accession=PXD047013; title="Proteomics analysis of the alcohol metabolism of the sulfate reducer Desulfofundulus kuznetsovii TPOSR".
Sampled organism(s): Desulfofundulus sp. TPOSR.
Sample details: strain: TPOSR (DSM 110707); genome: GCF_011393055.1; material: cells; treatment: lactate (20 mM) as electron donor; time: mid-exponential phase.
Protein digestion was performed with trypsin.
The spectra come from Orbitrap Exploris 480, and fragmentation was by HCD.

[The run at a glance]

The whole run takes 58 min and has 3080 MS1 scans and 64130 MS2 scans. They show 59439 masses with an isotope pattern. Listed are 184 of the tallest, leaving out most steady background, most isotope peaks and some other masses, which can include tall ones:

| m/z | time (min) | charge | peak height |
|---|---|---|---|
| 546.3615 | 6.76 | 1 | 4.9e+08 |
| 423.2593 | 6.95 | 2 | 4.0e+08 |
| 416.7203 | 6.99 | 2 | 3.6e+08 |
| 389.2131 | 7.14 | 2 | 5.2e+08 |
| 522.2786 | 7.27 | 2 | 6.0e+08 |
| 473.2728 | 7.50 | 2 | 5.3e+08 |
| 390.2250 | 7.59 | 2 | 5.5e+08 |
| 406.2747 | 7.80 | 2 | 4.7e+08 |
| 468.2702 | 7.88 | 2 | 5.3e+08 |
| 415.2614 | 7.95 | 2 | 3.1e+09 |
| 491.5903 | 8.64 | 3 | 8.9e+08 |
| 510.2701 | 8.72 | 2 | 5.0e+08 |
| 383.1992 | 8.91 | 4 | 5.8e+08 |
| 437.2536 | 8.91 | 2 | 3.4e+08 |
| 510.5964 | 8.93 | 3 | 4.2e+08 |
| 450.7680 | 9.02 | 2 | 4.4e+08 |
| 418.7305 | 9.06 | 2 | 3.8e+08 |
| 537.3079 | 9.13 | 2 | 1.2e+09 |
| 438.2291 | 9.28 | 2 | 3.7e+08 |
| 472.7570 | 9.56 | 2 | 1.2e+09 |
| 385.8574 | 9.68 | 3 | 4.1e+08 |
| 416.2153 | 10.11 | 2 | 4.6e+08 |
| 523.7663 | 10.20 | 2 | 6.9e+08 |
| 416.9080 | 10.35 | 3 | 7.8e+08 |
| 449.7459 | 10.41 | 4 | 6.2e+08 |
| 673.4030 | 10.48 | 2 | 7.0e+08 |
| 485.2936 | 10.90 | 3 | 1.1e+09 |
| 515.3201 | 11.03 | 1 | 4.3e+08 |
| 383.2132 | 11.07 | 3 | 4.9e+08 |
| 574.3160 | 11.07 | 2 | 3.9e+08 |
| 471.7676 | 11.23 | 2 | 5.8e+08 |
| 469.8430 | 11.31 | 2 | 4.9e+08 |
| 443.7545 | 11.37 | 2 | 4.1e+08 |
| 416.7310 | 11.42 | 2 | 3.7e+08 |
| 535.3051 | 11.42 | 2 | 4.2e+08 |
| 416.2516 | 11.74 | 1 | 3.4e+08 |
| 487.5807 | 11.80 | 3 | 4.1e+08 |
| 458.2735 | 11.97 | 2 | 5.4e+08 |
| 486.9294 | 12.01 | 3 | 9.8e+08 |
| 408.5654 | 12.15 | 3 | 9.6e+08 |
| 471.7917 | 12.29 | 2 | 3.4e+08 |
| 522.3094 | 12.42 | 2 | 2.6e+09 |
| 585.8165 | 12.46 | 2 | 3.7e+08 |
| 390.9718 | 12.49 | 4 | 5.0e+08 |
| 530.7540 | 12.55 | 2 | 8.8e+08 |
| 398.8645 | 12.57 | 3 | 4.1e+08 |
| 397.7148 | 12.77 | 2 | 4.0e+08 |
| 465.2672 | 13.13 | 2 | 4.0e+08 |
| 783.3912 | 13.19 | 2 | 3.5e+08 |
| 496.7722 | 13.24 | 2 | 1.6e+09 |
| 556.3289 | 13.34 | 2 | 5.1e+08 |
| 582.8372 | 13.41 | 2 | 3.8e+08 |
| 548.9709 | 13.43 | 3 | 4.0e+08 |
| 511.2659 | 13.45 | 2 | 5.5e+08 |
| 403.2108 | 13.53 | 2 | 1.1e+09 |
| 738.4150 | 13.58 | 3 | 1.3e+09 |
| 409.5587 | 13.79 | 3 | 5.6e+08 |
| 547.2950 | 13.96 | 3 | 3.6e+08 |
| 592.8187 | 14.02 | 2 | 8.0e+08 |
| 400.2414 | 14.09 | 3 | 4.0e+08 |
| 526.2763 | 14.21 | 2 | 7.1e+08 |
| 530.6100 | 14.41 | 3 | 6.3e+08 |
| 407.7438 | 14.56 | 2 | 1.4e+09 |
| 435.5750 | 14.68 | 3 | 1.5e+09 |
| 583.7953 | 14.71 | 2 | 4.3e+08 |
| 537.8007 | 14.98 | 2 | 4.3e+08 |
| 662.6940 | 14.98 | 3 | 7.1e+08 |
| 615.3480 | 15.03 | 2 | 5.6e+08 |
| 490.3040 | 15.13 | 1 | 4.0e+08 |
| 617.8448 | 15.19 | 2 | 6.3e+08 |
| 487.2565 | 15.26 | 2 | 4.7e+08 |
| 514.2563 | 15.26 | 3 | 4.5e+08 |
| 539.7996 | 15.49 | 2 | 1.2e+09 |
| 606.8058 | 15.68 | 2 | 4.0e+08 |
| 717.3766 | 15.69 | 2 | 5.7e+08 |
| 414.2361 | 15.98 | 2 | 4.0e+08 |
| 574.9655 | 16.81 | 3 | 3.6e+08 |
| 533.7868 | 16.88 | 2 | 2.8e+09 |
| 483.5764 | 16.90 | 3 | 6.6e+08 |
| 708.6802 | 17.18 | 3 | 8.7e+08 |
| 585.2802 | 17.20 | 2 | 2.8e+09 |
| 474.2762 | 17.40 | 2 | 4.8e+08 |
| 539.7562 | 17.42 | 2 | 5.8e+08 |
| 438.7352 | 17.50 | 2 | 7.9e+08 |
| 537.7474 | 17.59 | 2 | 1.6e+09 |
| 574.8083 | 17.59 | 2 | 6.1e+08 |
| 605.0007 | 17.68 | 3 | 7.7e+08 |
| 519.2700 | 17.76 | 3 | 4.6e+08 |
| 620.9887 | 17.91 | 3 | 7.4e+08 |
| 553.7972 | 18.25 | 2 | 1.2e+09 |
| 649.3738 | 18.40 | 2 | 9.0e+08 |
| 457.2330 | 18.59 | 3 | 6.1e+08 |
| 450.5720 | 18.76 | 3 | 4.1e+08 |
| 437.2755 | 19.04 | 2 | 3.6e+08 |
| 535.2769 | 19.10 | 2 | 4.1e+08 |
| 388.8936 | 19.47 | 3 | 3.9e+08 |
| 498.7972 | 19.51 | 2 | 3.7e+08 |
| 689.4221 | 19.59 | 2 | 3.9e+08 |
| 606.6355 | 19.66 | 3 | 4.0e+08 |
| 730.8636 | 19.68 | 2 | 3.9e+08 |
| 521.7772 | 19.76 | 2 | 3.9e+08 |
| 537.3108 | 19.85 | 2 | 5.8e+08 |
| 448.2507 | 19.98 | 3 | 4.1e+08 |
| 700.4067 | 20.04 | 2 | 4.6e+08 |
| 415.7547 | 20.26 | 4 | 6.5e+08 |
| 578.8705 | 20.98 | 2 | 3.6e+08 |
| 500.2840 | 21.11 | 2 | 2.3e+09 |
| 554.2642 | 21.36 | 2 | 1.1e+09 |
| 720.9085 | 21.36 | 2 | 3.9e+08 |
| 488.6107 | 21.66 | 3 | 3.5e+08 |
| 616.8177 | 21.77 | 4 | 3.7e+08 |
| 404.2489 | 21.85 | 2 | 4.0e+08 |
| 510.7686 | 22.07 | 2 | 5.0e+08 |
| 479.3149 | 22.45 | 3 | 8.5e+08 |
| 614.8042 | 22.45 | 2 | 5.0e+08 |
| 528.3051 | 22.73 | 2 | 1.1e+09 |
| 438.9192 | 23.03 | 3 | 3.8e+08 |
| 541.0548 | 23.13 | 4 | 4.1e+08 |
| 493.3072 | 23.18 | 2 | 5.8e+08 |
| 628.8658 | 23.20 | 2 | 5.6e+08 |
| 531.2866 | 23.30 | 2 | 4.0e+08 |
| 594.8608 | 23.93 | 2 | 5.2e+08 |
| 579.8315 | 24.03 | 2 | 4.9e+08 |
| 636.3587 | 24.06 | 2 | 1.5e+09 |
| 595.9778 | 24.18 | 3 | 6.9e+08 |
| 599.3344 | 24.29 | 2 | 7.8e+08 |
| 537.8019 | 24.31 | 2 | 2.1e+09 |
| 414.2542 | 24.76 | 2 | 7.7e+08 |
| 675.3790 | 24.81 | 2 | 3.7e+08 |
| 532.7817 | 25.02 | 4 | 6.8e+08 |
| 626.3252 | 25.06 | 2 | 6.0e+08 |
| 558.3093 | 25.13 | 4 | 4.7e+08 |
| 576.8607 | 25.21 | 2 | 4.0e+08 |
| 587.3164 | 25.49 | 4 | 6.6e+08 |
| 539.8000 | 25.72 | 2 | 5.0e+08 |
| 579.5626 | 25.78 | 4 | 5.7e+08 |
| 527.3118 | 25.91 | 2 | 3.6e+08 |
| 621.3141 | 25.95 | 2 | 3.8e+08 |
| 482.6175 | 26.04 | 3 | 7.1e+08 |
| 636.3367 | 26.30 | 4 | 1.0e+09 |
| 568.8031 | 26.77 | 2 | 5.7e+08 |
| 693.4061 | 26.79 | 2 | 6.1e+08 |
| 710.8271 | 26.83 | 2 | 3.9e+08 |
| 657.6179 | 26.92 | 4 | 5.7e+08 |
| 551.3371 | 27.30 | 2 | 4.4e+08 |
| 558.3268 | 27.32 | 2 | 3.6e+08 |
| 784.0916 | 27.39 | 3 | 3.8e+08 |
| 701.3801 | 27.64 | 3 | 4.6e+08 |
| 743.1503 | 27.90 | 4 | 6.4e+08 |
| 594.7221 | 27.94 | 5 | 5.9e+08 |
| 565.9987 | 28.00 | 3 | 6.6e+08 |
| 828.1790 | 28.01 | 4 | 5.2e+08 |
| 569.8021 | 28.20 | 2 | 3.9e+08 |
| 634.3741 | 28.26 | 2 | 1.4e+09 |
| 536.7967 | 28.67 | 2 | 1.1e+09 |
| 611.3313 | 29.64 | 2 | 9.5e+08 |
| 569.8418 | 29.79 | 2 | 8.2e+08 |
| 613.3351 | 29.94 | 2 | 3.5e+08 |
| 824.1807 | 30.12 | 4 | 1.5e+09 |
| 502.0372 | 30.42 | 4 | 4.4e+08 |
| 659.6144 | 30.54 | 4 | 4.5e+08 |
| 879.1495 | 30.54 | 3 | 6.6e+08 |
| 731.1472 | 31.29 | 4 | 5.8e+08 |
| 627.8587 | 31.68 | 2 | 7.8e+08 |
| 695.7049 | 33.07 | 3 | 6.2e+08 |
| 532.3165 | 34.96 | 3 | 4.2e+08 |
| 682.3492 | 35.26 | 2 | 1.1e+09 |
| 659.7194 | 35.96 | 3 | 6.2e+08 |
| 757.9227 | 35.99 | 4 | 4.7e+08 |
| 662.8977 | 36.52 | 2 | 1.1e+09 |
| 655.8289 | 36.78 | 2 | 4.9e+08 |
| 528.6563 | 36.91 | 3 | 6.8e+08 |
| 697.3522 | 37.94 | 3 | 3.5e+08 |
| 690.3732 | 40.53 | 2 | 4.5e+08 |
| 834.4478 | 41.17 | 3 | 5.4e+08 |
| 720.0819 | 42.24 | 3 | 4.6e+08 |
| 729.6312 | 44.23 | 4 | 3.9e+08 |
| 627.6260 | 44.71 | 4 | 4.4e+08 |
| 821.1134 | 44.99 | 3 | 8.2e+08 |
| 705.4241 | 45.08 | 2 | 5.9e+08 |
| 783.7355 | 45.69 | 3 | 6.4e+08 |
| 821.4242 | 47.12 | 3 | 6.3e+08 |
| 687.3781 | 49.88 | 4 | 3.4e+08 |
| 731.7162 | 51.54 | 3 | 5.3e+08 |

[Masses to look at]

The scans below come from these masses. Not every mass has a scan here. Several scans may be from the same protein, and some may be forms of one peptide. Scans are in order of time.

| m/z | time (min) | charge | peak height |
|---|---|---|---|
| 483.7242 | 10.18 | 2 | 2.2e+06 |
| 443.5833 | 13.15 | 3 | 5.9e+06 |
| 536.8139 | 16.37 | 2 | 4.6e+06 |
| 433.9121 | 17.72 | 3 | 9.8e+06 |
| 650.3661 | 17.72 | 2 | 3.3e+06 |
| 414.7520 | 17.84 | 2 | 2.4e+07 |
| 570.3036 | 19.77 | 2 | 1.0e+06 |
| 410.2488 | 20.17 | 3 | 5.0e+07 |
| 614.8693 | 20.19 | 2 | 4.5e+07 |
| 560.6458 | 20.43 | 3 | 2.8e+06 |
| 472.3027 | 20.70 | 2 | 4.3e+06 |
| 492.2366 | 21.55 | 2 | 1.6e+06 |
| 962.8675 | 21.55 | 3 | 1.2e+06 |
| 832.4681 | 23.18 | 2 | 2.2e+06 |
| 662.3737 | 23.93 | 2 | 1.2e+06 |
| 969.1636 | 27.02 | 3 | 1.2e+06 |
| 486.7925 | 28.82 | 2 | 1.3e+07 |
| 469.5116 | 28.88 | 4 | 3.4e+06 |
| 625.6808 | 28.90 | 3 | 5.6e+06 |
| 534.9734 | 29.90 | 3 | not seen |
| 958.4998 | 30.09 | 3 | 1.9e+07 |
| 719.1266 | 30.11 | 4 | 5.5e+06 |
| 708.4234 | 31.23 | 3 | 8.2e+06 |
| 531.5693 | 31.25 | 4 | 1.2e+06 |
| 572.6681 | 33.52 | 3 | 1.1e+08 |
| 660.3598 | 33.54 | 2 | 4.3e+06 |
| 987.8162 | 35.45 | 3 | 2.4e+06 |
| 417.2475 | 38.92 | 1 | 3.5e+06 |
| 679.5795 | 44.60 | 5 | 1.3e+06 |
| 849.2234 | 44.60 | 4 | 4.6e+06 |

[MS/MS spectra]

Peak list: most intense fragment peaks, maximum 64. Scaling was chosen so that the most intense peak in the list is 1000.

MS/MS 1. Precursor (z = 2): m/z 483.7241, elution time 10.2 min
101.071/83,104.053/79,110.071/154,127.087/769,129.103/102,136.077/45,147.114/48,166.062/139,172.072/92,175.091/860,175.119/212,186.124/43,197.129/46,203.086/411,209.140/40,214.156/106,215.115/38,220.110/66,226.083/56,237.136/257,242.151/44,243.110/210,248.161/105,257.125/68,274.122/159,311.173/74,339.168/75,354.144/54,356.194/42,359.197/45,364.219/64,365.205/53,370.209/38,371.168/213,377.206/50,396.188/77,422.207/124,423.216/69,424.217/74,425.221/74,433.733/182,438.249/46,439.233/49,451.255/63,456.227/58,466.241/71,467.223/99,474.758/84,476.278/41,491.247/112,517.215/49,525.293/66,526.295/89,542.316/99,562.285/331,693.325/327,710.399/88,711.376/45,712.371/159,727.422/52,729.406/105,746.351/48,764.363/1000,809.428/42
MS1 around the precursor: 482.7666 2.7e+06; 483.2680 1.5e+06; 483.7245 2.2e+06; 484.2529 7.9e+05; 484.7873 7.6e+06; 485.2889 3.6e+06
Fragment matches: [(147.114, "y1 +K"), (248.161, "y2 +T"), (377.206, "y3 +E"), (491.247, "y4 +N"), (562.285, "y5 +A"), (693.325, "y6 +M"), (764.363, "y7 +A"), (203.086, "b2 +AM"), (274.122, "b3 +A"), (129.103, "y1-18"), (359.197, "y3-18"), (746.351, "y7-18"), (175.091, "a2"), (104.053, "imm M")]
Ranking:
1. AMAMANETK, probability 99%

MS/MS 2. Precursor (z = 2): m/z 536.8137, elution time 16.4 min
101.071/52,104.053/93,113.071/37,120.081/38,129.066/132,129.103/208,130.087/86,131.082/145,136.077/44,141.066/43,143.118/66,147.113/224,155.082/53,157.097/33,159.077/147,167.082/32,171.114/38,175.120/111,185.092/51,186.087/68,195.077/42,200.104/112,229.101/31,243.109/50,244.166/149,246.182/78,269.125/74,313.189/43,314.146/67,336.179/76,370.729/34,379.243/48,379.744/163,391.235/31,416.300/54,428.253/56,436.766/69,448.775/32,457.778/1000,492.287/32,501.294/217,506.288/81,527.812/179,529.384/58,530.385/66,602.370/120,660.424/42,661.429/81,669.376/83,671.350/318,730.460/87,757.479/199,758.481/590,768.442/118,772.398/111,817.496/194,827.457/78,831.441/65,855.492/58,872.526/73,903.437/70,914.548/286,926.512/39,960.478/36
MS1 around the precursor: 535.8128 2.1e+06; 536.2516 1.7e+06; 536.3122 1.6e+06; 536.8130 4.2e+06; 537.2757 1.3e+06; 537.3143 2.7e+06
Fragment matches: [(147.113, "y1 +K"), (246.182, "y2 +V"), (602.370, "y5 +GWL"), (730.460, "y6 +K"), (817.496, "y7 +S"), (914.548, "y8 +P"), (457.778, "y8^2"), (501.294, "y9^2 +S"), (159.077, "b2 +AS"), (926.512, "b9"), (129.103, "y1-18"), (130.087, "y1-17"), (448.775, "y8-18^2"), (492.287, "y9-18^2"), (141.066, "b2-18"), (131.082, "a2"), (527.812, "p-18^2"), (157.097, "int(SP-28)"), (167.082, "int(SP-18)"), (185.092, "int(SP)"), (313.189, "int(PSK)"), (669.376, "int(PSKGWL)")]
Ranking:
1. ASPSKGWLVK, probability 99%

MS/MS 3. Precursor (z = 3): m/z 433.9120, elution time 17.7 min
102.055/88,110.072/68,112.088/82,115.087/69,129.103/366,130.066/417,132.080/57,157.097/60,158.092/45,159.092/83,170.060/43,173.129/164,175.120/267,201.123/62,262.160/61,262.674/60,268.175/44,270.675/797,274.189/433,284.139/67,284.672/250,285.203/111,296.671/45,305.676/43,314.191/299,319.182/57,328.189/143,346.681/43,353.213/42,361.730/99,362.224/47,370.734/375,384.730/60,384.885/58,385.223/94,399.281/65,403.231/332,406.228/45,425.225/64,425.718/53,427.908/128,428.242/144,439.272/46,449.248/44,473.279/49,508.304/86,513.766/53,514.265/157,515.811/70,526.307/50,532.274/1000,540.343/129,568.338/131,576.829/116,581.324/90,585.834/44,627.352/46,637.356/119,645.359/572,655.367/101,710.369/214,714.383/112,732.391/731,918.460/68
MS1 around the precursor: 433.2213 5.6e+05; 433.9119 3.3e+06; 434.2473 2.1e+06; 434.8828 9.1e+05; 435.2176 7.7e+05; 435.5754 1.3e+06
Fragment matches: [(175.120, "y1 +R"), (274.189, "y2 +V"), (403.231, "y3 +E"), (532.274, "y4 +E"), (645.359, "y5 +L"), (732.391, "y6 +S"), (285.203, "b2 +RK"), (568.338, "b4 +PW"), (284.672, "b4^2"), (655.367, "b5 +S"), (328.189, "b5^2"), (384.730, "b6^2 +L"), (449.248, "b7^2 +E"), (158.092, "y1-17"), (385.223, "y3-18"), (514.265, "y4-18"), (627.352, "y5-18"), (714.383, "y6-18"), (268.175, "b2-17"), (637.356, "b5-18"), (319.182, "b5-18^2"), (540.343, "a4"), (427.908, "p-18^3"), (173.129, "int(SL-28)"), (201.123, "int(SL)"), (284.139, "int(PW)"), (102.055, "imm E"), (112.088, "imm R-17"), (159.092, "imm W"), (428.242, "p-18^3+i")]
Ranking:
1. RKPWSLEEVR, probability 99%

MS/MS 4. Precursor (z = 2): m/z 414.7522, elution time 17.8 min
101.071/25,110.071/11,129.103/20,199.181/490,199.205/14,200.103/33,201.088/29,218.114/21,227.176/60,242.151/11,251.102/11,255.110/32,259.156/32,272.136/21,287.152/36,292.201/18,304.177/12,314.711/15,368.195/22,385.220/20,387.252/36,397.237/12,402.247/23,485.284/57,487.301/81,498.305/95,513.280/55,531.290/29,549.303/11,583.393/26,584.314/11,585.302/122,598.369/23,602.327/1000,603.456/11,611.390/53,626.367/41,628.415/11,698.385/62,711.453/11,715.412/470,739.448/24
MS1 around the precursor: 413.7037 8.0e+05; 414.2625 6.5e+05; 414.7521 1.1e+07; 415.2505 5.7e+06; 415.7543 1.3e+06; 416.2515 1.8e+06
Fragment matches: [(218.114, "y2 +QA"), (487.301, "y4 +RI"), (602.327, "y5 +D"), (715.412, "y6 +I"), (227.176, "b2 +LI"), (498.305, "b4 +DR"), (611.390, "b5 +I"), (739.448, "b6 +Q"), (200.103, "y2-18"), (201.088, "y2-17"), (584.314, "y5-18"), (585.302, "y5-17"), (698.385, "y6-17"), (199.181, "a2"), (583.393, "a5"), (711.453, "a6"), (242.151, "int(IQ)"), (272.136, "int(DR)"), (385.220, "int(IDR)"), (513.280, "int(DRIQ)"), (101.071, "imm Q")]
Ranking:
1. LIDRIQA, probability 99%

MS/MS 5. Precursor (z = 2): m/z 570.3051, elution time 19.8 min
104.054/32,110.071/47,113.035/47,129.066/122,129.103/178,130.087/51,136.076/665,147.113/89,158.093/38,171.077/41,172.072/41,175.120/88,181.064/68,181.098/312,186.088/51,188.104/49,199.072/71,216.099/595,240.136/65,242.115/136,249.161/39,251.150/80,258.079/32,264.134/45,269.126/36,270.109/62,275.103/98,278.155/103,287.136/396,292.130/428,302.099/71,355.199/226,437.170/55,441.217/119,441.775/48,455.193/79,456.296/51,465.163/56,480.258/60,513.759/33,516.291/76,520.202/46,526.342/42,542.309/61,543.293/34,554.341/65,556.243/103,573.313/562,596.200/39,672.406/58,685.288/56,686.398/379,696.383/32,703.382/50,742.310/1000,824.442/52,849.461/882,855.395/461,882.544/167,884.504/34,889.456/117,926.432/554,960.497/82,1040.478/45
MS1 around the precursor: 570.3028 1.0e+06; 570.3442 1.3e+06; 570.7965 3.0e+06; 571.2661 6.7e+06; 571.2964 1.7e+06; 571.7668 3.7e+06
Fragment matches: [(175.120, "y1 +R"), (703.382, "y6"), (889.456, "y7 +W"), (513.759, "y8^2 +H"), (251.150, "b2 +LH"), (158.093, "y1-17"), (110.071, "imm H")]
Ranking:
1. LHWANTELR, probability 90%

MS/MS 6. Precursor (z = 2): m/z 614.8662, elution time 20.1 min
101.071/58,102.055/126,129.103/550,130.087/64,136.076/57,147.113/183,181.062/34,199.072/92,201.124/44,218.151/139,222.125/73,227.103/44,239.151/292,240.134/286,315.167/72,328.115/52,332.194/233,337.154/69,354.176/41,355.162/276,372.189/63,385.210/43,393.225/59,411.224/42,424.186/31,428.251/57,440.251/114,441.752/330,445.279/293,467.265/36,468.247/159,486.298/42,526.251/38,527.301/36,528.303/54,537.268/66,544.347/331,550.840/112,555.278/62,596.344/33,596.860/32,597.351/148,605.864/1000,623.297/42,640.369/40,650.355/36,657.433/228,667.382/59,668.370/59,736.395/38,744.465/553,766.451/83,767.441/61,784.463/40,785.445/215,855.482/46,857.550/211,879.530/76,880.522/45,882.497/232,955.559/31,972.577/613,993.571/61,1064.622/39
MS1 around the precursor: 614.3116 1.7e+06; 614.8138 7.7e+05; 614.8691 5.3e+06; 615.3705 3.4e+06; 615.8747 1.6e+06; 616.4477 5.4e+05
Fragment matches: [(147.113, "y1 +K"), (218.151, "y2 +A"), (332.194, "y3 +N"), (445.279, "y4 +L"), (544.347, "y5 +V"), (657.433, "y6 +I"), (744.465, "y7 +S"), (857.550, "y8 +L"), (972.577, "y9 +D"), (550.840, "y10^2 +K"), (372.189, "b3 +QKD"), (784.463, "b7"), (129.103, "y1-18"), (130.087, "y1-17"), (201.124, "y2-17"), (315.167, "y3-17"), (428.251, "y4-17"), (955.559, "y9-17"), (239.151, "b2-18"), (240.134, "b2-17"), (354.176, "b3-18"), (355.162, "b3-17"), (467.265, "b4-18"), (468.247, "b4-17"), (555.278, "b5-17"), (667.382, "b6-18"), (668.370, "b6-17"), (766.451, "b7-18"), (879.530, "b8-18"), (880.522, "b8-17"), (993.571, "b9-18"), (1064.622, "b10-18"), (101.071, "a1"), (605.864, "p-18^2")]
Ranking:
1. QKDLSIVLNAK, probability 90%

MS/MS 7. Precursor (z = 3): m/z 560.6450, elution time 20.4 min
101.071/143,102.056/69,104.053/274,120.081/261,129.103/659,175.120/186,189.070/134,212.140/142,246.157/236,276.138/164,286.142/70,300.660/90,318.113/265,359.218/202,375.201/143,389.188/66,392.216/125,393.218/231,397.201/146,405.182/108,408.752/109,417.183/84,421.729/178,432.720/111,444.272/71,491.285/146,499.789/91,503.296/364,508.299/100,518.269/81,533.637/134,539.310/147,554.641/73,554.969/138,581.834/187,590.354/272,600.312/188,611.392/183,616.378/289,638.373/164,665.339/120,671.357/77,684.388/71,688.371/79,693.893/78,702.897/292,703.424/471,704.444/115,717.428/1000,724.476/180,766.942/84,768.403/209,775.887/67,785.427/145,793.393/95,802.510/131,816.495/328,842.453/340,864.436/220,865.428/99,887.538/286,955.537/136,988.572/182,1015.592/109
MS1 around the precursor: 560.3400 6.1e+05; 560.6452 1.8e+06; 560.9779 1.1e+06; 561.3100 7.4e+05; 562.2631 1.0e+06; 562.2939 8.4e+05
Fragment matches: [(175.120, "y1 +R"), (246.157, "y2 +A"), (375.201, "y3 +E"), (503.296, "y4 +K"), (616.378, "y5 +I"), (717.428, "y6 +T"), (359.218, "y6^2"), (816.495, "y7 +V"), (408.752, "y7^2"), (887.538, "y8 +A"), (444.272, "y8^2"), (1015.592, "y9 +Q"), (508.299, "y9^2"), (581.834, "y10^2 +F"), (638.373, "y11^2 +L"), (702.897, "y12^2 +E"), (766.942, "y13^2 +K"), (276.138, "b2 +M[+15.9949]K"), (405.182, "b3 +E"), (518.269, "b4 +L"), (665.339, "b5 +F"), (793.393, "b6 +Q"), (397.201, "b6^2"), (864.436, "b7 +A"), (432.720, "b7^2"), (499.789, "y9-17^2"), (693.893, "y12-18^2"), (212.140, "b2-64"), (539.310, "p-64^3"), (554.641, "p-18^3"), (554.969, "p-17^3"), (101.071, "imm Q"), (102.056, "imm E"), (104.053, "imm M"), (120.081, "imm F")]
Ranking:
1. M[+15.9949]KELFQAVTIKEAR, probability 99%
Likely interfering peptide: MGEVIVVTSGK, charge 2, m/z 560.31; its peaks: b2 189.070, b3 318.113, y4 392.216, b4 417.183, y5 491.285, y6 590.354, y8 802.510, y10 988.572

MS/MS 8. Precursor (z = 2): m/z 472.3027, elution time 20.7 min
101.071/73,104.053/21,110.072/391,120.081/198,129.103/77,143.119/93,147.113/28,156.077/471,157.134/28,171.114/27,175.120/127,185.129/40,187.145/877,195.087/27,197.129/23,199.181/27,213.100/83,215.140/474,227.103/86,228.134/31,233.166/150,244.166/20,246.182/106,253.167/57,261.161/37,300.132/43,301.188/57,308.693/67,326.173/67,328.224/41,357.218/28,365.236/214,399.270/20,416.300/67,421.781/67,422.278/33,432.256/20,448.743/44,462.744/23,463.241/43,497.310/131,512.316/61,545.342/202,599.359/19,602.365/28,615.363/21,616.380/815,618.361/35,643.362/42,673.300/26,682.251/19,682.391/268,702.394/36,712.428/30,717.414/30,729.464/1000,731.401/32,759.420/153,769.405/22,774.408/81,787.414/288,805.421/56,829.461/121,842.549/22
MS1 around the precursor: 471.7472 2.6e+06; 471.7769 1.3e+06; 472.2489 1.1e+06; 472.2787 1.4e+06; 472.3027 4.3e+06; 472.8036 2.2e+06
Fragment matches: [(175.120, "y1 +R"), (416.300, "y3 +IK"), (545.342, "y4 +E"), (616.380, "y5 +A"), (308.693, "y5^2"), (729.464, "y6 +I"), (365.236, "y6^2"), (842.549, "y7 +L"), (421.781, "y7^2"), (215.140, "b2 +TL"), (328.224, "b3 +I"), (399.270, "y3-17"), (599.359, "y5-17"), (197.129, "b2-18"), (187.145, "a2"), (157.134, "int(IA-28)"), (185.129, "int(IA)")]
Ranking:
1. TLIAEIKR, probability 99%

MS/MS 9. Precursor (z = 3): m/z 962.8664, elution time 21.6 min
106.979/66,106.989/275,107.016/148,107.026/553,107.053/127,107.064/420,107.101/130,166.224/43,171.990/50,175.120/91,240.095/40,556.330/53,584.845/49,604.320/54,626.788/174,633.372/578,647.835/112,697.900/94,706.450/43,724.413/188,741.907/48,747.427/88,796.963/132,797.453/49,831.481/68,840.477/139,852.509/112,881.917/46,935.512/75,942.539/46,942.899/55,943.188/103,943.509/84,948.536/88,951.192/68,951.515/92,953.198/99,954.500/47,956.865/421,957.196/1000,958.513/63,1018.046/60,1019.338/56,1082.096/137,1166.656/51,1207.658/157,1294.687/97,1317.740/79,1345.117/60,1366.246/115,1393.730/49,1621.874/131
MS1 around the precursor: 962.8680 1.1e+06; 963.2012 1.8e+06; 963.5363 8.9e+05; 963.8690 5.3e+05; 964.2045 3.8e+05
Fragment matches: [(175.120, "y1 +R"), (556.330, "y5"), (724.413, "y7 +PA"), (852.509, "y8 +K"), (1207.658, "y11 +PEE"), (604.320, "y11^2"), (1294.687, "y12 +S"), (647.835, "y12^2"), (1393.730, "y13 +V"), (1621.874, "y15 +EV"), (633.372, "b12^2"), (697.900, "b13^2 +E"), (747.427, "b14^2 +V"), (796.963, "b15^2 +V"), (840.477, "b16^2 +S"), (1018.046, "b19^2 +PEE"), (1082.096, "b20^2 +K"), (831.481, "b16-18^2"), (956.865, "p-18^3"), (957.196, "p-17^3")]
Ranking:
1. RPLRVGIISTGDEVVSPEEKPAPGQVR, probability 90%

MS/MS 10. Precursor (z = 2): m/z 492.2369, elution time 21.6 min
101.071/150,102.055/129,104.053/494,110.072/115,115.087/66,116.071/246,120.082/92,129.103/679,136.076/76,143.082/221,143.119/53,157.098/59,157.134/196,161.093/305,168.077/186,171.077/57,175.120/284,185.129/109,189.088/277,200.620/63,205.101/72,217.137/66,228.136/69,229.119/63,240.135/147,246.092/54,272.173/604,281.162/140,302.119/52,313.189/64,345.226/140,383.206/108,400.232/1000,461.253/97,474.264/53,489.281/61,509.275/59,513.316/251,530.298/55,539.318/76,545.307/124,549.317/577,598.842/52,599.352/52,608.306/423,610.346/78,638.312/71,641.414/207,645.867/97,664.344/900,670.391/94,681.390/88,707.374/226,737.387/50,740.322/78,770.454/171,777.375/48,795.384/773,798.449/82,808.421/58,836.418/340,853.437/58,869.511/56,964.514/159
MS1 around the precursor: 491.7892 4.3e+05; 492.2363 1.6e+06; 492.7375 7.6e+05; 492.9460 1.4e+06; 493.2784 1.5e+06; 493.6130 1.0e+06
Fragment matches: [(175.120, "y1 +R"), (345.226, "y3 +AV"), (549.317, "y5 +GF"), (664.344, "y6 +D"), (795.384, "y7 +M"), (189.088, "b2 +ST"), (777.375, "y7-18"), (171.077, "b2-18"), (302.119, "b3-18"), (161.093, "a2"), (104.053, "imm M"), (120.082, "imm F")]
Ranking:
1. STMDGFAVR, probability 99%

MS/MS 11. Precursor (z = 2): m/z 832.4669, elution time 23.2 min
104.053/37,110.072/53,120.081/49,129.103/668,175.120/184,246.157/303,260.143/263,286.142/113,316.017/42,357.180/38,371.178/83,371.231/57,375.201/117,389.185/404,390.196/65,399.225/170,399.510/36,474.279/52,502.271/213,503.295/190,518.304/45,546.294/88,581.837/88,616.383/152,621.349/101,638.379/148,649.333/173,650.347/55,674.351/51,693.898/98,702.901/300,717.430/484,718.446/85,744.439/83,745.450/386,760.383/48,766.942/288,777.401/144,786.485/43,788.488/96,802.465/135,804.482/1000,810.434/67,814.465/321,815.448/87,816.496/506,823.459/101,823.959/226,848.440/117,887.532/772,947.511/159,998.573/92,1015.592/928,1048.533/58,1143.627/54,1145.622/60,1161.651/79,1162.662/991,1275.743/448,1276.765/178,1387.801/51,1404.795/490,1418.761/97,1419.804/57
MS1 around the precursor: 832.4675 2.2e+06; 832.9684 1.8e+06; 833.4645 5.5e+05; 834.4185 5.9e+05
Relative to scan 7, the neutral mass is about 15.99 Da lighter. Recurring here: that scan's y6, y7, y8, y9, y10^2, y11^2, y12^2 and y13^2. Shifted by that mass: that scan's b2 to 260.143, b3 to 389.185, b4 to 502.271, b5 to 649.333, b6 to 777.401.
Fragment matches: [(175.120, "y1 +R"), (246.157, "y2 +A"), (375.201, "y3 +E"), (503.295, "y4 +K"), (616.383, "y5 +I"), (717.430, "y6 +T"), (816.496, "y7 +V"), (887.532, "y8 +A"), (1015.592, "y9 +Q"), (1162.662, "y10 +F"), (581.837, "y10^2"), (1275.743, "y11 +L"), (638.379, "y11^2"), (1404.795, "y12 +E"), (702.901, "y12^2"), (766.942, "y13^2 +K"), (260.143, "b2 +MK"), (389.185, "b3 +E"), (502.271, "b4 +L"), (649.333, "b5 +F"), (777.401, "b6 +Q"), (848.440, "b7 +A"), (947.511, "b8 +V"), (1048.533, "b9 +T"), (1161.651, "b10 +I"), (1418.761, "b12 +KE"), (998.573, "y9-17"), (1145.622, "y10-17"), (693.898, "y12-18^2"), (371.178, "b3-18"), (760.383, "b6-17"), (1143.627, "b10-18"), (474.279, "a4"), (621.349, "a5"), (823.459, "p-18^2"), (823.959, "p-17^2"), (371.231, "int(KEL)"), (104.053, "imm M"), (120.081, "imm F")]
Ranking:
1. MKELFQAVTIKEAR, probability 99%

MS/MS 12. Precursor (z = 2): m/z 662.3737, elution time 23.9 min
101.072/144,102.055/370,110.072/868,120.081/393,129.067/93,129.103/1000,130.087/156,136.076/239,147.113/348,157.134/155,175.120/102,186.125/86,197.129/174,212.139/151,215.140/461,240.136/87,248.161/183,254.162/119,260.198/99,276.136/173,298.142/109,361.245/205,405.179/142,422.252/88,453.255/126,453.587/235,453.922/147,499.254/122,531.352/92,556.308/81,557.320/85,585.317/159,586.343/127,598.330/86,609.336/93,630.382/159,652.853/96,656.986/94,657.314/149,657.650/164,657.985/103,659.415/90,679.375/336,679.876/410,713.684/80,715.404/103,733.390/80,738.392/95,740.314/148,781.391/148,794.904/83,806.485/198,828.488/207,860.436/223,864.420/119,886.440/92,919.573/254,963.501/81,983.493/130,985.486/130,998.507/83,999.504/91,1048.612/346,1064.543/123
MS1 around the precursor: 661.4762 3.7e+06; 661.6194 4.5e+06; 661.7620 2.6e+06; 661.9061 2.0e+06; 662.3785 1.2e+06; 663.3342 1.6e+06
Against scan 7, this peptide measures about 356.18 Da lighter. The peaks in common include scan 7's b2, b3 and b7. Moved by the same mass: scan 7's y4 to 147.113 (y1 here), y5 to 260.198 (y2 here), y6 to 361.245 (y3 here), y8 to 531.352 (y5 here), y9 to 659.415 (y6 here).
Fragment matches: [(147.113, "y1 +K"), (260.198, "y2 +I"), (361.245, "y3 +T"), (531.352, "y5 +AV"), (659.415, "y6 +Q"), (806.485, "y7 +F"), (919.573, "y8 +L"), (1048.612, "y9 +E"), (276.136, "b2 +M[+15.9949]K"), (405.179, "b3 +E"), (864.420, "b7"), (963.501, "b8 +V"), (1064.543, "b9 +T"), (129.103, "y1-18"), (130.087, "y1-17"), (212.139, "b2-64"), (101.072, "imm Q"), (102.055, "imm E"), (120.081, "imm F")]
Ranking:
1. M[+15.9949]KELFQAVTIK, probability 99%

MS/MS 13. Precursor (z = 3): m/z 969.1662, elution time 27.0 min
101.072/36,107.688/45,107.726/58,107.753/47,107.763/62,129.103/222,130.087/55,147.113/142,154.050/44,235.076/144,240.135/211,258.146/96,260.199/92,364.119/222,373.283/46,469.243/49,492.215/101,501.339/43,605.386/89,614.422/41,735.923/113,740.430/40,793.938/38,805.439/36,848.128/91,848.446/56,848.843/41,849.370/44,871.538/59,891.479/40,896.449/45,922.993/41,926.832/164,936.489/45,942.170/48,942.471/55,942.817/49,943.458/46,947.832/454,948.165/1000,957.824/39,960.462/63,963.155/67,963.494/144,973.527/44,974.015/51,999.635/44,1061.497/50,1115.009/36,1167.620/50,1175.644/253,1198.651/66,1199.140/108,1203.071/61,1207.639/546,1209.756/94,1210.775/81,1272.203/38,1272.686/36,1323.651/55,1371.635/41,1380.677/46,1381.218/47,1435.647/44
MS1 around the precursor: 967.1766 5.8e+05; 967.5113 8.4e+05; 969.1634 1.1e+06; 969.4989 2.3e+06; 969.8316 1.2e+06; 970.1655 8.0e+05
Fragment matches: [(147.113, "y1 +K"), (260.199, "y2 +L"), (373.283, "y3 +L"), (501.339, "y4 +Q"), (614.422, "y5 +L"), (871.538, "y7 +EQ"), (999.635, "y8 +K"), (1209.756, "y10 +PI"), (605.386, "y10^2"), (735.923, "y12^2 +M[+15.9949]N"), (922.993, "y16^2"), (973.527, "y17^2 +T"), (1207.639, "y22^2"), (848.128, "y23^3 +K"), (235.076, "b2 +SM[+15.9949]"), (364.119, "b3 +E"), (492.215, "b4 +K"), (960.462, "b9"), (1061.497, "b10 +T"), (1435.647, "b14"), (1203.071, "b22^2"), (1323.651, "b24^2 +QL"), (129.103, "y1-18"), (130.087, "y1-17"), (1175.644, "y22-64^2"), (1198.651, "y22-18^2"), (1199.140, "y22-17^2"), (896.449, "b9-64"), (947.832, "p-64^3"), (963.155, "p-18^3"), (963.494, "p-17^3"), (240.135, "int(VTG-18)"), (258.146, "int(VTG)"), (469.243, "int(PGTNV)"), (101.072, "imm Q"), (948.165, "p-64^3+i")]
Ranking:
1. SM[+15.9949]EKPGTNVTGTTDM[+15.9949]NPIKEQLQLLK, probability 99%

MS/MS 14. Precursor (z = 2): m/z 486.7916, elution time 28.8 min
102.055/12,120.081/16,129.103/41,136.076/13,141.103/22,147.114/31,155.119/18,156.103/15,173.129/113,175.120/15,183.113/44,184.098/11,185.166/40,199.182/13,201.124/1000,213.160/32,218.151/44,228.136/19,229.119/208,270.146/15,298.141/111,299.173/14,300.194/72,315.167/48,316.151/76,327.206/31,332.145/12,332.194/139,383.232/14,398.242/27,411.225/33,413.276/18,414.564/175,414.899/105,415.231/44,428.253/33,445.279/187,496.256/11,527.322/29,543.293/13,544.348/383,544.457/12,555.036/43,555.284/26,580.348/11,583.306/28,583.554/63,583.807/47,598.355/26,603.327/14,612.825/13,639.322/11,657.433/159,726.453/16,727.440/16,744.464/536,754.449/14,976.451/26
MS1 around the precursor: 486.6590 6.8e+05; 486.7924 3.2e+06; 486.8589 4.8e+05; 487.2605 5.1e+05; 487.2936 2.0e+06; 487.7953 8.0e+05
Compared with scan 6, the neutral mass is about 256.15 Da lighter. The peaks in common include that scan's y1, y2, y3, y4, y5, y6 and y7.
Fragment matches: [(147.114, "y1 +K"), (218.151, "y2 +A"), (332.194, "y3 +N"), (445.279, "y4 +L"), (544.348, "y5 +V"), (657.433, "y6 +I"), (744.464, "y7 +S"), (229.119, "b2 +DL"), (316.151, "b3 +S"), (129.103, "y1-18"), (315.167, "y3-17"), (428.253, "y4-17"), (527.322, "y5-17"), (726.453, "y7-18"), (727.440, "y7-17"), (298.141, "b3-18"), (411.225, "b4-18"), (201.124, "a2"), (185.166, "int(IV-28)"), (213.160, "int(IV)"), (228.136, "int(LN)"), (299.173, "int(LNA)"), (300.194, "int(SIV)"), (327.206, "int(VLN)"), (398.242, "int(VLNA)"), (413.276, "int(LSIV)")]
Ranking:
1. DLSIVLNAK, probability 99%

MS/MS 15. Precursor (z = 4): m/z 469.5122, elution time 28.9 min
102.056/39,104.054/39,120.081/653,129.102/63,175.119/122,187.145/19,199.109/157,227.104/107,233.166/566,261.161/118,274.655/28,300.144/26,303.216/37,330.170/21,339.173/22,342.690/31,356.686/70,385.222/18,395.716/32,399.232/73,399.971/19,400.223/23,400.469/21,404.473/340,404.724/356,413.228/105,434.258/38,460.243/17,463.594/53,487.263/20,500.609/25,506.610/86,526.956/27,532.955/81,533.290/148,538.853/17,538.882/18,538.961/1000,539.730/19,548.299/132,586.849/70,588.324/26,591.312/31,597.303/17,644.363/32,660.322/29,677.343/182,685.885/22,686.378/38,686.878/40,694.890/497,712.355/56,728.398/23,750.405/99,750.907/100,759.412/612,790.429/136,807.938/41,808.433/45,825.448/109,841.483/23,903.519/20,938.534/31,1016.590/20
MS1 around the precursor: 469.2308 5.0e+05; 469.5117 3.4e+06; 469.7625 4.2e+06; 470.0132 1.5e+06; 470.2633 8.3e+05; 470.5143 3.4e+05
Fragment matches: [(175.119, "y1 +R"), (303.216, "y2 +K"), (434.258, "y3 +M"), (548.299, "y4 +N"), (274.655, "y4^2"), (677.343, "y5 +E"), (339.173, "y5^2"), (790.429, "y6 +I"), (395.716, "y6^2"), (903.519, "y7 +I"), (1016.590, "y8 +L"), (586.849, "y9^2 +R"), (644.363, "y10^2 +D"), (694.890, "y11^2 +T"), (463.594, "y11^3"), (759.412, "y12^2 +E"), (506.610, "y12^3"), (807.938, "y13^2 +P"), (538.961, "y13^3"), (404.473, "y13^4"), (261.161, "b2 +LF"), (487.263, "b4 +PE"), (660.322, "y5-17"), (330.170, "y5-18^2"), (685.885, "y11-18^2"), (686.378, "y11-17^2"), (750.405, "y12-18^2"), (750.907, "y12-17^2"), (233.166, "a2"), (199.109, "int(PE-28)"), (227.104, "int(PE)"), (385.222, "int(DRL)"), (102.056, "imm E"), (104.054, "imm M"), (120.081, "imm F"), (404.724, "y13^4+i"), (686.878, "y11-17^2+i"), (808.433, "y13^2+i")]
Ranking:
1. LFPETDRLIIENMKR, probability 99%

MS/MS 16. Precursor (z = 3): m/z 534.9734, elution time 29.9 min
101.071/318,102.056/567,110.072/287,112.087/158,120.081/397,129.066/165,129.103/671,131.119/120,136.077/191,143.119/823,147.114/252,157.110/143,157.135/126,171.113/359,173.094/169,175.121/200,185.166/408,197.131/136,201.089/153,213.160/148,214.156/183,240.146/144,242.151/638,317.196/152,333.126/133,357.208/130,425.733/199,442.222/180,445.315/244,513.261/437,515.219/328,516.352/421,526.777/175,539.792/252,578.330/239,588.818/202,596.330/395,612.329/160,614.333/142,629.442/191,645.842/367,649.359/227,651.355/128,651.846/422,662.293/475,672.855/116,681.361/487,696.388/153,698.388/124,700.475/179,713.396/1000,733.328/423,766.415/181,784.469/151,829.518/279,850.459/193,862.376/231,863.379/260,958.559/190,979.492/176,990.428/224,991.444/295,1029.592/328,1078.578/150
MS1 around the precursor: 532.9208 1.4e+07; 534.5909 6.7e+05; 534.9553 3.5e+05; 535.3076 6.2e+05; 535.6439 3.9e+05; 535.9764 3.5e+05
Fragment matches: [(175.121, "y1 +R"), (317.196, "y3 +AA"), (713.396, "y7"), (357.208, "y7^2"), (850.459, "y8 +H"), (425.733, "y8^2"), (979.492, "y9 +E"), (1078.578, "y10 +V"), (539.792, "y10^2"), (596.330, "y11^2 +I"), (171.113, "b2 +GI"), (157.110, "y1-18"), (651.355, "y12-18^2"), (651.846, "y12-17^2"), (143.119, "a2"), (101.071, "imm Q"), (102.056, "imm E"), (110.072, "imm H"), (112.087, "imm R-17")]
Ranking:
1. GIIQIVEHPALDAAR, probability 99%

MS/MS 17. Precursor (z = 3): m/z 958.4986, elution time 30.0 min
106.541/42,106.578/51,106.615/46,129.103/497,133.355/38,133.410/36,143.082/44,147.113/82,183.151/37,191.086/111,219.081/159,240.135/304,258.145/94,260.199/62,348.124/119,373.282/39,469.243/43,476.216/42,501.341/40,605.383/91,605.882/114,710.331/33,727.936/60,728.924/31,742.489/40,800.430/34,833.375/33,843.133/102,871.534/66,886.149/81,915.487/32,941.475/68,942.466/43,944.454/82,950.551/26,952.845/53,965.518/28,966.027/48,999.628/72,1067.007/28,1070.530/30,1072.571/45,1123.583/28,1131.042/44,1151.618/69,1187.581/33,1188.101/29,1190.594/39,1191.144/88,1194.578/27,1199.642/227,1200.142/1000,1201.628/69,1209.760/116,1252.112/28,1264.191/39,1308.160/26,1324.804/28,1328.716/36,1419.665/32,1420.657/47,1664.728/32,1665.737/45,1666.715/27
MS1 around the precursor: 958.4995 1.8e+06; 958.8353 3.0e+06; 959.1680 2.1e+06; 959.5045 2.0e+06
Against scan 13, this peptide measures about 32.00 Da lighter. Recurring here: scan 13's y1, y2, y3, y4, y7, y8, y10 and y10^2.
Fragment matches: [(147.113, "y1 +K"), (260.199, "y2 +L"), (373.282, "y3 +L"), (501.341, "y4 +Q"), (742.489, "y6 +QL"), (871.534, "y7 +E"), (999.628, "y8 +K"), (1209.760, "y10 +PI"), (605.383, "y10^2"), (727.936, "y12^2 +MN"), (965.518, "y17^2"), (1199.642, "y22^2"), (219.081, "b2 +SM"), (348.124, "b3 +E"), (476.216, "b4 +K"), (944.454, "b9"), (1419.665, "b14"), (710.331, "b14^2"), (1664.728, "b16 +MN"), (129.103, "y1-18"), (1191.144, "y22-17^2"), (191.086, "a2"), (240.135, "int(VTG-18)"), (258.145, "int(VTG)"), (469.243, "int(PGTNV)"), (605.882, "y10^2+i"), (966.027, "y17^2+i"), (1420.657, "b14+i"), (1665.737, "b16+i")]
Ranking:
1. SMEKPGTNVTGTTDMNPIKEQLQLLK, probability 99%

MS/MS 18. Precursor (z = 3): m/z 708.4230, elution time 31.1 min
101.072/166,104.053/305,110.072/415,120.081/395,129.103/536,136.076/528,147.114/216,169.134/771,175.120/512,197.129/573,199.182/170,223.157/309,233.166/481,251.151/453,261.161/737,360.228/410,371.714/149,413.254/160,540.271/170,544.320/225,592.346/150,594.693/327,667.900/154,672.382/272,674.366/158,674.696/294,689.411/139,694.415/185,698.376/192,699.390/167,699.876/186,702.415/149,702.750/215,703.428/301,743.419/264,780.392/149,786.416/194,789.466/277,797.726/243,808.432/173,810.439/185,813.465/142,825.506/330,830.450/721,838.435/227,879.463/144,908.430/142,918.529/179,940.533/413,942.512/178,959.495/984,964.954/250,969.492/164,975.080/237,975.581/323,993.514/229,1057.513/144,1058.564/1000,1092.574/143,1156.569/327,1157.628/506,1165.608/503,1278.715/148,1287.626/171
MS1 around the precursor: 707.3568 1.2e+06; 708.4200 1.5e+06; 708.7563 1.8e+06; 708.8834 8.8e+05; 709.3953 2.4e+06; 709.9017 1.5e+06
Fragment matches: [(175.120, "y1 +R"), (789.466, "y7"), (594.693, "y16^3"), (667.900, "b12^2"), (918.529, "b17^2"), (975.080, "b18^2 +L"), (940.533, "y17-17^2"), (199.182, "a2"), (702.415, "p-18^3"), (702.750, "p-17^3"), (101.072, "imm Q"), (120.081, "imm F"), (975.581, "b18^2+i")]
Ranking:
1. LIDRIQALGPTRPLGSFLR, probability 60%

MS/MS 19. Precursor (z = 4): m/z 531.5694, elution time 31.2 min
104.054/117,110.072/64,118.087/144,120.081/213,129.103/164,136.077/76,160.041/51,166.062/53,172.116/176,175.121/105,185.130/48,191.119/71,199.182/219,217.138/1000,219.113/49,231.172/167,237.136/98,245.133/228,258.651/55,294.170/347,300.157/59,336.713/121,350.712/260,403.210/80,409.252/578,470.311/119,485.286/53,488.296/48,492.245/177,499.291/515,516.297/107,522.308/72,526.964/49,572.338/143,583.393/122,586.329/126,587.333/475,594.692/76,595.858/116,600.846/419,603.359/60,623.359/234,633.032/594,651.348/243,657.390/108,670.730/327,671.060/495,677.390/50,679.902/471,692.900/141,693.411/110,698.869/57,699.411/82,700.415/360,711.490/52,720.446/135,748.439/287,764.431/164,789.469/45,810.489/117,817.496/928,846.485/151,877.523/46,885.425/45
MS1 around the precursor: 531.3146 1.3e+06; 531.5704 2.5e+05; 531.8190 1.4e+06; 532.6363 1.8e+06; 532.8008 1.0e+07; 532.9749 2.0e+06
Fragment matches: [(175.121, "y1 +R"), (522.308, "y4 +SFL"), (789.469, "y7 +PLG"), (572.338, "y10^2 +PTR"), (600.846, "y11^2 +G"), (657.390, "y12^2 +L"), (692.900, "y13^2 +A"), (594.692, "y16^3 +RIQ"), (633.032, "y17^3 +D"), (670.730, "y18^3 +I"), (810.489, "b7"), (748.439, "y14-17^2"), (199.182, "a2"), (120.081, "imm F"), (671.060, "y18^3+i")]
Ranking:
1. LIDRIQALGPTRPLGSFLR, probability 99%

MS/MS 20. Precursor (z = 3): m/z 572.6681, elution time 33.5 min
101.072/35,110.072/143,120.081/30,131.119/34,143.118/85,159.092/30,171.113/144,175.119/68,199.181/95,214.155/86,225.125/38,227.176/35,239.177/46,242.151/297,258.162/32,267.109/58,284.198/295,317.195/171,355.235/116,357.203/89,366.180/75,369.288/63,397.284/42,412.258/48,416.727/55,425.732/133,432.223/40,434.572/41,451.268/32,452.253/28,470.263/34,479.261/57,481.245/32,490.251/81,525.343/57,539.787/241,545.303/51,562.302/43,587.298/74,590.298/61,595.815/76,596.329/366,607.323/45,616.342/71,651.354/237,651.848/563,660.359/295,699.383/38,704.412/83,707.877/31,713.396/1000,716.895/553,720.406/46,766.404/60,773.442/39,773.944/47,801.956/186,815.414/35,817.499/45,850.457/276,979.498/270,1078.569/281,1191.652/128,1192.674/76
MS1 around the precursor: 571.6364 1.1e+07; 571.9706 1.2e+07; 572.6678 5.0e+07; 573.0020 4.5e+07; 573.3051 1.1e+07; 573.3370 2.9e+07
Relative to scan 16, the neutral mass is about 113.08 Da heavier. Recurring here: scan 16's y7, y7^2, y8, y8^2, y9, y10, y10^2 and y11^2. Moved by the same mass: scan 16's b2 to 284.198 (b3 here).
Fragment matches: [(175.119, "y1 +R"), (317.195, "y3 +AA"), (432.223, "y4 +D"), (545.303, "y5 +L"), (616.342, "y6 +A"), (713.396, "y7 +P"), (357.203, "y7^2"), (850.457, "y8 +H"), (425.732, "y8^2"), (979.498, "y9 +E"), (490.251, "y9^2"), (1078.569, "y10 +V"), (539.787, "y10^2"), (1191.652, "y11 +I"), (596.329, "y11^2"), (660.359, "y12^2 +Q"), (716.895, "y13^2 +I"), (773.442, "y14^2 +I"), (801.956, "y15^2 +G"), (171.113, "b2 +LG"), (284.198, "b3 +I"), (397.284, "b4 +I"), (525.343, "b5 +Q"), (416.727, "y8-18^2"), (481.245, "y9-18^2"), (651.354, "y12-18^2"), (651.848, "y12-17^2"), (143.118, "a2"), (369.288, "a4"), (199.181, "int(II-28)"), (214.155, "int(IQ-28)"), (227.176, "int(II)"), (242.151, "int(IQ)"), (267.109, "int(EH)"), (355.235, "int(IIQ)"), (366.180, "int(VEH)"), (412.258, "int(GIIQ)"), (470.263, "int(QIVE)"), (479.261, "int(IVEH)"), (101.072, "imm Q"), (110.072, "imm H"), (773.944, "y14^2+i")]
Ranking:
1. LGIIQIVEHPALDAAR, probability 99%

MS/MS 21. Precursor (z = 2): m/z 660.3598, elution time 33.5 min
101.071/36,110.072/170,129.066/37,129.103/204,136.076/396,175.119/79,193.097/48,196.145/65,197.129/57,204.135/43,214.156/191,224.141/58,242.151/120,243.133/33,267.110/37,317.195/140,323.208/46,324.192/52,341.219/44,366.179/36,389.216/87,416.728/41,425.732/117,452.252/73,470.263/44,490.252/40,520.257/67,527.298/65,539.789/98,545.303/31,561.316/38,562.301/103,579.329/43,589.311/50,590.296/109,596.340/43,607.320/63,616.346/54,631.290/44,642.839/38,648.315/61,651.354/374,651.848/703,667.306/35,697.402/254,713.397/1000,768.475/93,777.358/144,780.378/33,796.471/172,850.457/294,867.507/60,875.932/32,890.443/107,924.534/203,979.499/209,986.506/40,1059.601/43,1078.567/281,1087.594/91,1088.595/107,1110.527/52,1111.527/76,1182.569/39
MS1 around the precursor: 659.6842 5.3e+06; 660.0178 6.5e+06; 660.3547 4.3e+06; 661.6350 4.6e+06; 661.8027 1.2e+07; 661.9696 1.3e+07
Relative to scan 16, this peptide measures about 283.19 Da lighter. Recurring here: that scan's y1, y3, y7, y8, y8^2, y9, y10 and y10^2.
Fragment matches: [(175.119, "y1 +R"), (317.195, "y3 +AA"), (545.303, "y5 +LD"), (616.346, "y6 +A"), (713.397, "y7 +P"), (850.457, "y8 +H"), (425.732, "y8^2"), (979.499, "y9 +E"), (490.252, "y9^2"), (1078.567, "y10 +V"), (539.789, "y10^2"), (242.151, "b2 +QI"), (341.219, "b3 +V"), (470.263, "b4 +E"), (607.320, "b5 +H"), (527.298, "y5-18"), (416.728, "y8-18^2"), (224.141, "b2-18"), (323.208, "b3-18"), (324.192, "b3-17"), (452.252, "b4-18"), (589.311, "b5-18"), (590.296, "b5-17"), (986.506, "b9-17"), (101.071, "a1"), (214.156, "a2"), (579.329, "a5"), (651.354, "p-18^2"), (651.848, "p-17^2"), (267.110, "int(EH)"), (366.179, "int(VEH)"), (110.072, "imm H")]
Ranking:
1. QIVEHPALDAAR, probability 99%

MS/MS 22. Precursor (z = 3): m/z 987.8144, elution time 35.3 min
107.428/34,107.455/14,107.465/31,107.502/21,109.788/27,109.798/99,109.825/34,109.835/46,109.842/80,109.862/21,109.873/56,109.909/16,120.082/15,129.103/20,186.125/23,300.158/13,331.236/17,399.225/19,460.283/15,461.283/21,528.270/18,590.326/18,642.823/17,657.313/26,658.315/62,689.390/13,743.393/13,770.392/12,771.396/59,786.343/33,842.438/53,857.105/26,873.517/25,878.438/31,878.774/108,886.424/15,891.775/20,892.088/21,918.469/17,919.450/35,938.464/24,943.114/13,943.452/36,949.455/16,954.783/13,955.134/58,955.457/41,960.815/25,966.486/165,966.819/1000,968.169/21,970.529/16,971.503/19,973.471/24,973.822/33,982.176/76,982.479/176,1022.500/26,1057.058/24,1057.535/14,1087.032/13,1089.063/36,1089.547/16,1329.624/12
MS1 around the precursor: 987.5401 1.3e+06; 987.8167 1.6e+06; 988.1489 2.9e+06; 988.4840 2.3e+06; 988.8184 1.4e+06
Fragment matches: [(919.450, "y8"), (982.479, "y16^2"), (878.438, "y22^3"), (786.343, "b7"), (973.471, "y16-18^2"), (186.125, "a2"), (966.486, "p-64^3")]
Ranking:
1. NVDGREDVLERLQM[+15.9949]LEEERTNETAV, probability 60%

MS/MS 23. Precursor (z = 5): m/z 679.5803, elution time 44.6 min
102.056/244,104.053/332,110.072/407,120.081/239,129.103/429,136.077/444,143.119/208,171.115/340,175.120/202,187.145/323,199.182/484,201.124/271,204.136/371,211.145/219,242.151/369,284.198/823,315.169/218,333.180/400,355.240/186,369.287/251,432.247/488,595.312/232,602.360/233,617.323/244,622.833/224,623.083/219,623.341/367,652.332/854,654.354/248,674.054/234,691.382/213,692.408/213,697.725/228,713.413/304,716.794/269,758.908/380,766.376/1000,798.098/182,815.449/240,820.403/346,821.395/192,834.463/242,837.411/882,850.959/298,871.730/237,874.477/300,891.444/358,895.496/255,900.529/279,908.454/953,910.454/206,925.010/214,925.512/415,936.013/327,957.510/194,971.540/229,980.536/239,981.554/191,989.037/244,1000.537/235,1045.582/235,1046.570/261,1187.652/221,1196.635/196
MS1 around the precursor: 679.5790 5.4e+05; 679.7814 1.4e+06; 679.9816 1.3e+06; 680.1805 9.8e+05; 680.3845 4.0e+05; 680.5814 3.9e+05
Fragment matches: [(204.136, "y2 +GK"), (333.180, "y3 +E"), (432.247, "y4 +V"), (595.312, "y5 +Y"), (652.332, "y6 +G"), (766.376, "y7 +N"), (837.411, "y8 +A"), (908.454, "y9 +A"), (171.115, "b2 +LG"), (284.198, "b3 +I"), (129.103, "y1-18"), (315.169, "y3-18"), (989.037, "y19-18^2"), (143.119, "a2"), (102.056, "imm E"), (110.072, "imm H"), (120.081, "imm F"), (136.077, "imm Y")]
Ranking:
1. LGIIQIVEHPALDAARKGFLETLAANGYVEGK, probability 90%

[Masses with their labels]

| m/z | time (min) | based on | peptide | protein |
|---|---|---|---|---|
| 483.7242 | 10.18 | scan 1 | AMAMANETK | Putative ABC transport system substrate-binding protein (A0A1M6JRJ3) |
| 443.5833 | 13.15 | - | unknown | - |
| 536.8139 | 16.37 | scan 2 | ASPSKGWLVK | trpC |
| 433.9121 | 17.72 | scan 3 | RKPWSLEEVR | SEC-C motif-containing protein (A0A1M6MT38) |
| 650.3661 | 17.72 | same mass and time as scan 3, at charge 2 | RKPWSLEEVR | SEC-C motif-containing protein (A0A1M6MT38) |
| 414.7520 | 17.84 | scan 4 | LIDRIQA | trpC |
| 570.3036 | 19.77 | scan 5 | LHWANTELR | gmk |
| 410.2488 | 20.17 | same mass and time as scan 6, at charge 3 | QKDLSIVLNAK | Putative ABC transport system substrate-binding protein (A0A1M6JRJ3) |
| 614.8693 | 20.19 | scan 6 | QKDLSIVLNAK | Putative ABC transport system substrate-binding protein (A0A1M6JRJ3) |
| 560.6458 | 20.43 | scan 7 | M[+15.9949]KELFQAVTIKEAR | Molybdopterin molybdenumtransferase (A0A1M6E9V3) |
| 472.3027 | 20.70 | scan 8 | TLIAEIKR | trpC |
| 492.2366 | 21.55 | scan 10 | STMDGFAVR | Molybdopterin molybdenumtransferase (A0A1M6E9V3) |
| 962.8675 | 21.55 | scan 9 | RPLRVGIISTGDEVVSPEEKPAPGQVR | Molybdopterin molybdenumtransferase (A0A1M6E9V3) |
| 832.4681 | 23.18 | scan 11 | MKELFQAVTIKEAR | Molybdopterin molybdenumtransferase (A0A1M6E9V3) |
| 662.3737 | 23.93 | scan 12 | M[+15.9949]KELFQAVTIK | Molybdopterin molybdenumtransferase (A0A1M6E9V3) |
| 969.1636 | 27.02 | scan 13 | SM[+15.9949]EKPGTNVTGTTDM[+15.9949]NPIKEQLQLLK | Putative ABC transport system substrate-binding protein (A0A1M6JRJ3) |
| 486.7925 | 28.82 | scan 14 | DLSIVLNAK | Putative ABC transport system substrate-binding protein (A0A1M6JRJ3) |
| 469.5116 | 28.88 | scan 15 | LFPETDRLIIENMKR | SEC-C motif-containing protein (A0A1M6MT38) |
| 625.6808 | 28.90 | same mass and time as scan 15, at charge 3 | LFPETDRLIIENMKR | SEC-C motif-containing protein (A0A1M6MT38) |
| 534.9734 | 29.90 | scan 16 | GIIQIVEHPALDAAR | Putative ABC transport system substrate-binding protein (A0A1M6JRJ3) |
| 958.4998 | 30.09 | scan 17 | SMEKPGTNVTGTTDMNPIKEQLQLLK | Putative ABC transport system substrate-binding protein (A0A1M6JRJ3) |
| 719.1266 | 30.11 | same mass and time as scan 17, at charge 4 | SMEKPGTNVTGTTDMNPIKEQLQLLK | Putative ABC transport system substrate-binding protein (A0A1M6JRJ3) |
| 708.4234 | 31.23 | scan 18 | LIDRIQALGPTRPLGSFLR (uncertain) | trpC, if the peptide is right |
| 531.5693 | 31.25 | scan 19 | LIDRIQALGPTRPLGSFLR | trpC |
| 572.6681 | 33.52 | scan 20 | LGIIQIVEHPALDAAR | Putative ABC transport system substrate-binding protein (A0A1M6JRJ3) |
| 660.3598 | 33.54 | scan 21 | QIVEHPALDAAR | Putative ABC transport system substrate-binding protein (A0A1M6JRJ3) |
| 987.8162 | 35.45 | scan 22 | NVDGREDVLERLQM[+15.9949]LEEERTNETAV (uncertain) | SEC-C motif-containing protein (A0A1M6MT38), if the peptide is right |
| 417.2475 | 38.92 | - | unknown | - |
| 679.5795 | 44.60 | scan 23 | LGIIQIVEHPALDAARKGFLETLAANGYVEGK | Putative ABC transport system substrate-binding protein (A0A1M6JRJ3) |
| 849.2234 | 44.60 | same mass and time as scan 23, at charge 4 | LGIIQIVEHPALDAARKGFLETLAANGYVEGK | Putative ABC transport system substrate-binding protein (A0A1M6JRJ3) |

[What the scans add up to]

- Scans 1, 6, 13, 14, 16, 17, 20, 21 and 23: 8 peptides of Putative ABC transport system substrate-binding protein (SAMN02745219_02680, A0A1M6JRJ3, Desulfofundulus thermosubterraneus). These scans cover residues 38-69, 108-116, 136-161 and 298-308 of its 330 residues.
- Scans 2, 4, 8 and 19: 4 peptides of Indole-3-glycerol phosphate synthase (trpC, A0A1M6HGS7, Desulfofundulus thermosubterraneus). These scans cover residues 26-44 and 50-67 of its 264 residues. Scan 18 may belong here too.
- Scans 3 and 15: 2 peptides of SEC-C motif-containing protein (SAMN02745219_03519, A0A1M6MT38, Desulfofundulus thermosubterraneus). These scans cover residues 28-37 and 203-217 of its 307 residues. Scan 22 may belong here too.
- Scans 7, 9, 10, 11 and 12: 4 peptides of Molybdopterin molybdenumtransferase (SAMN02745219_01156, A0A1M6E9V3, Desulfofundulus thermosubterraneus). These scans cover residues 1-14, 56-64 and 182-208 of its 410 residues.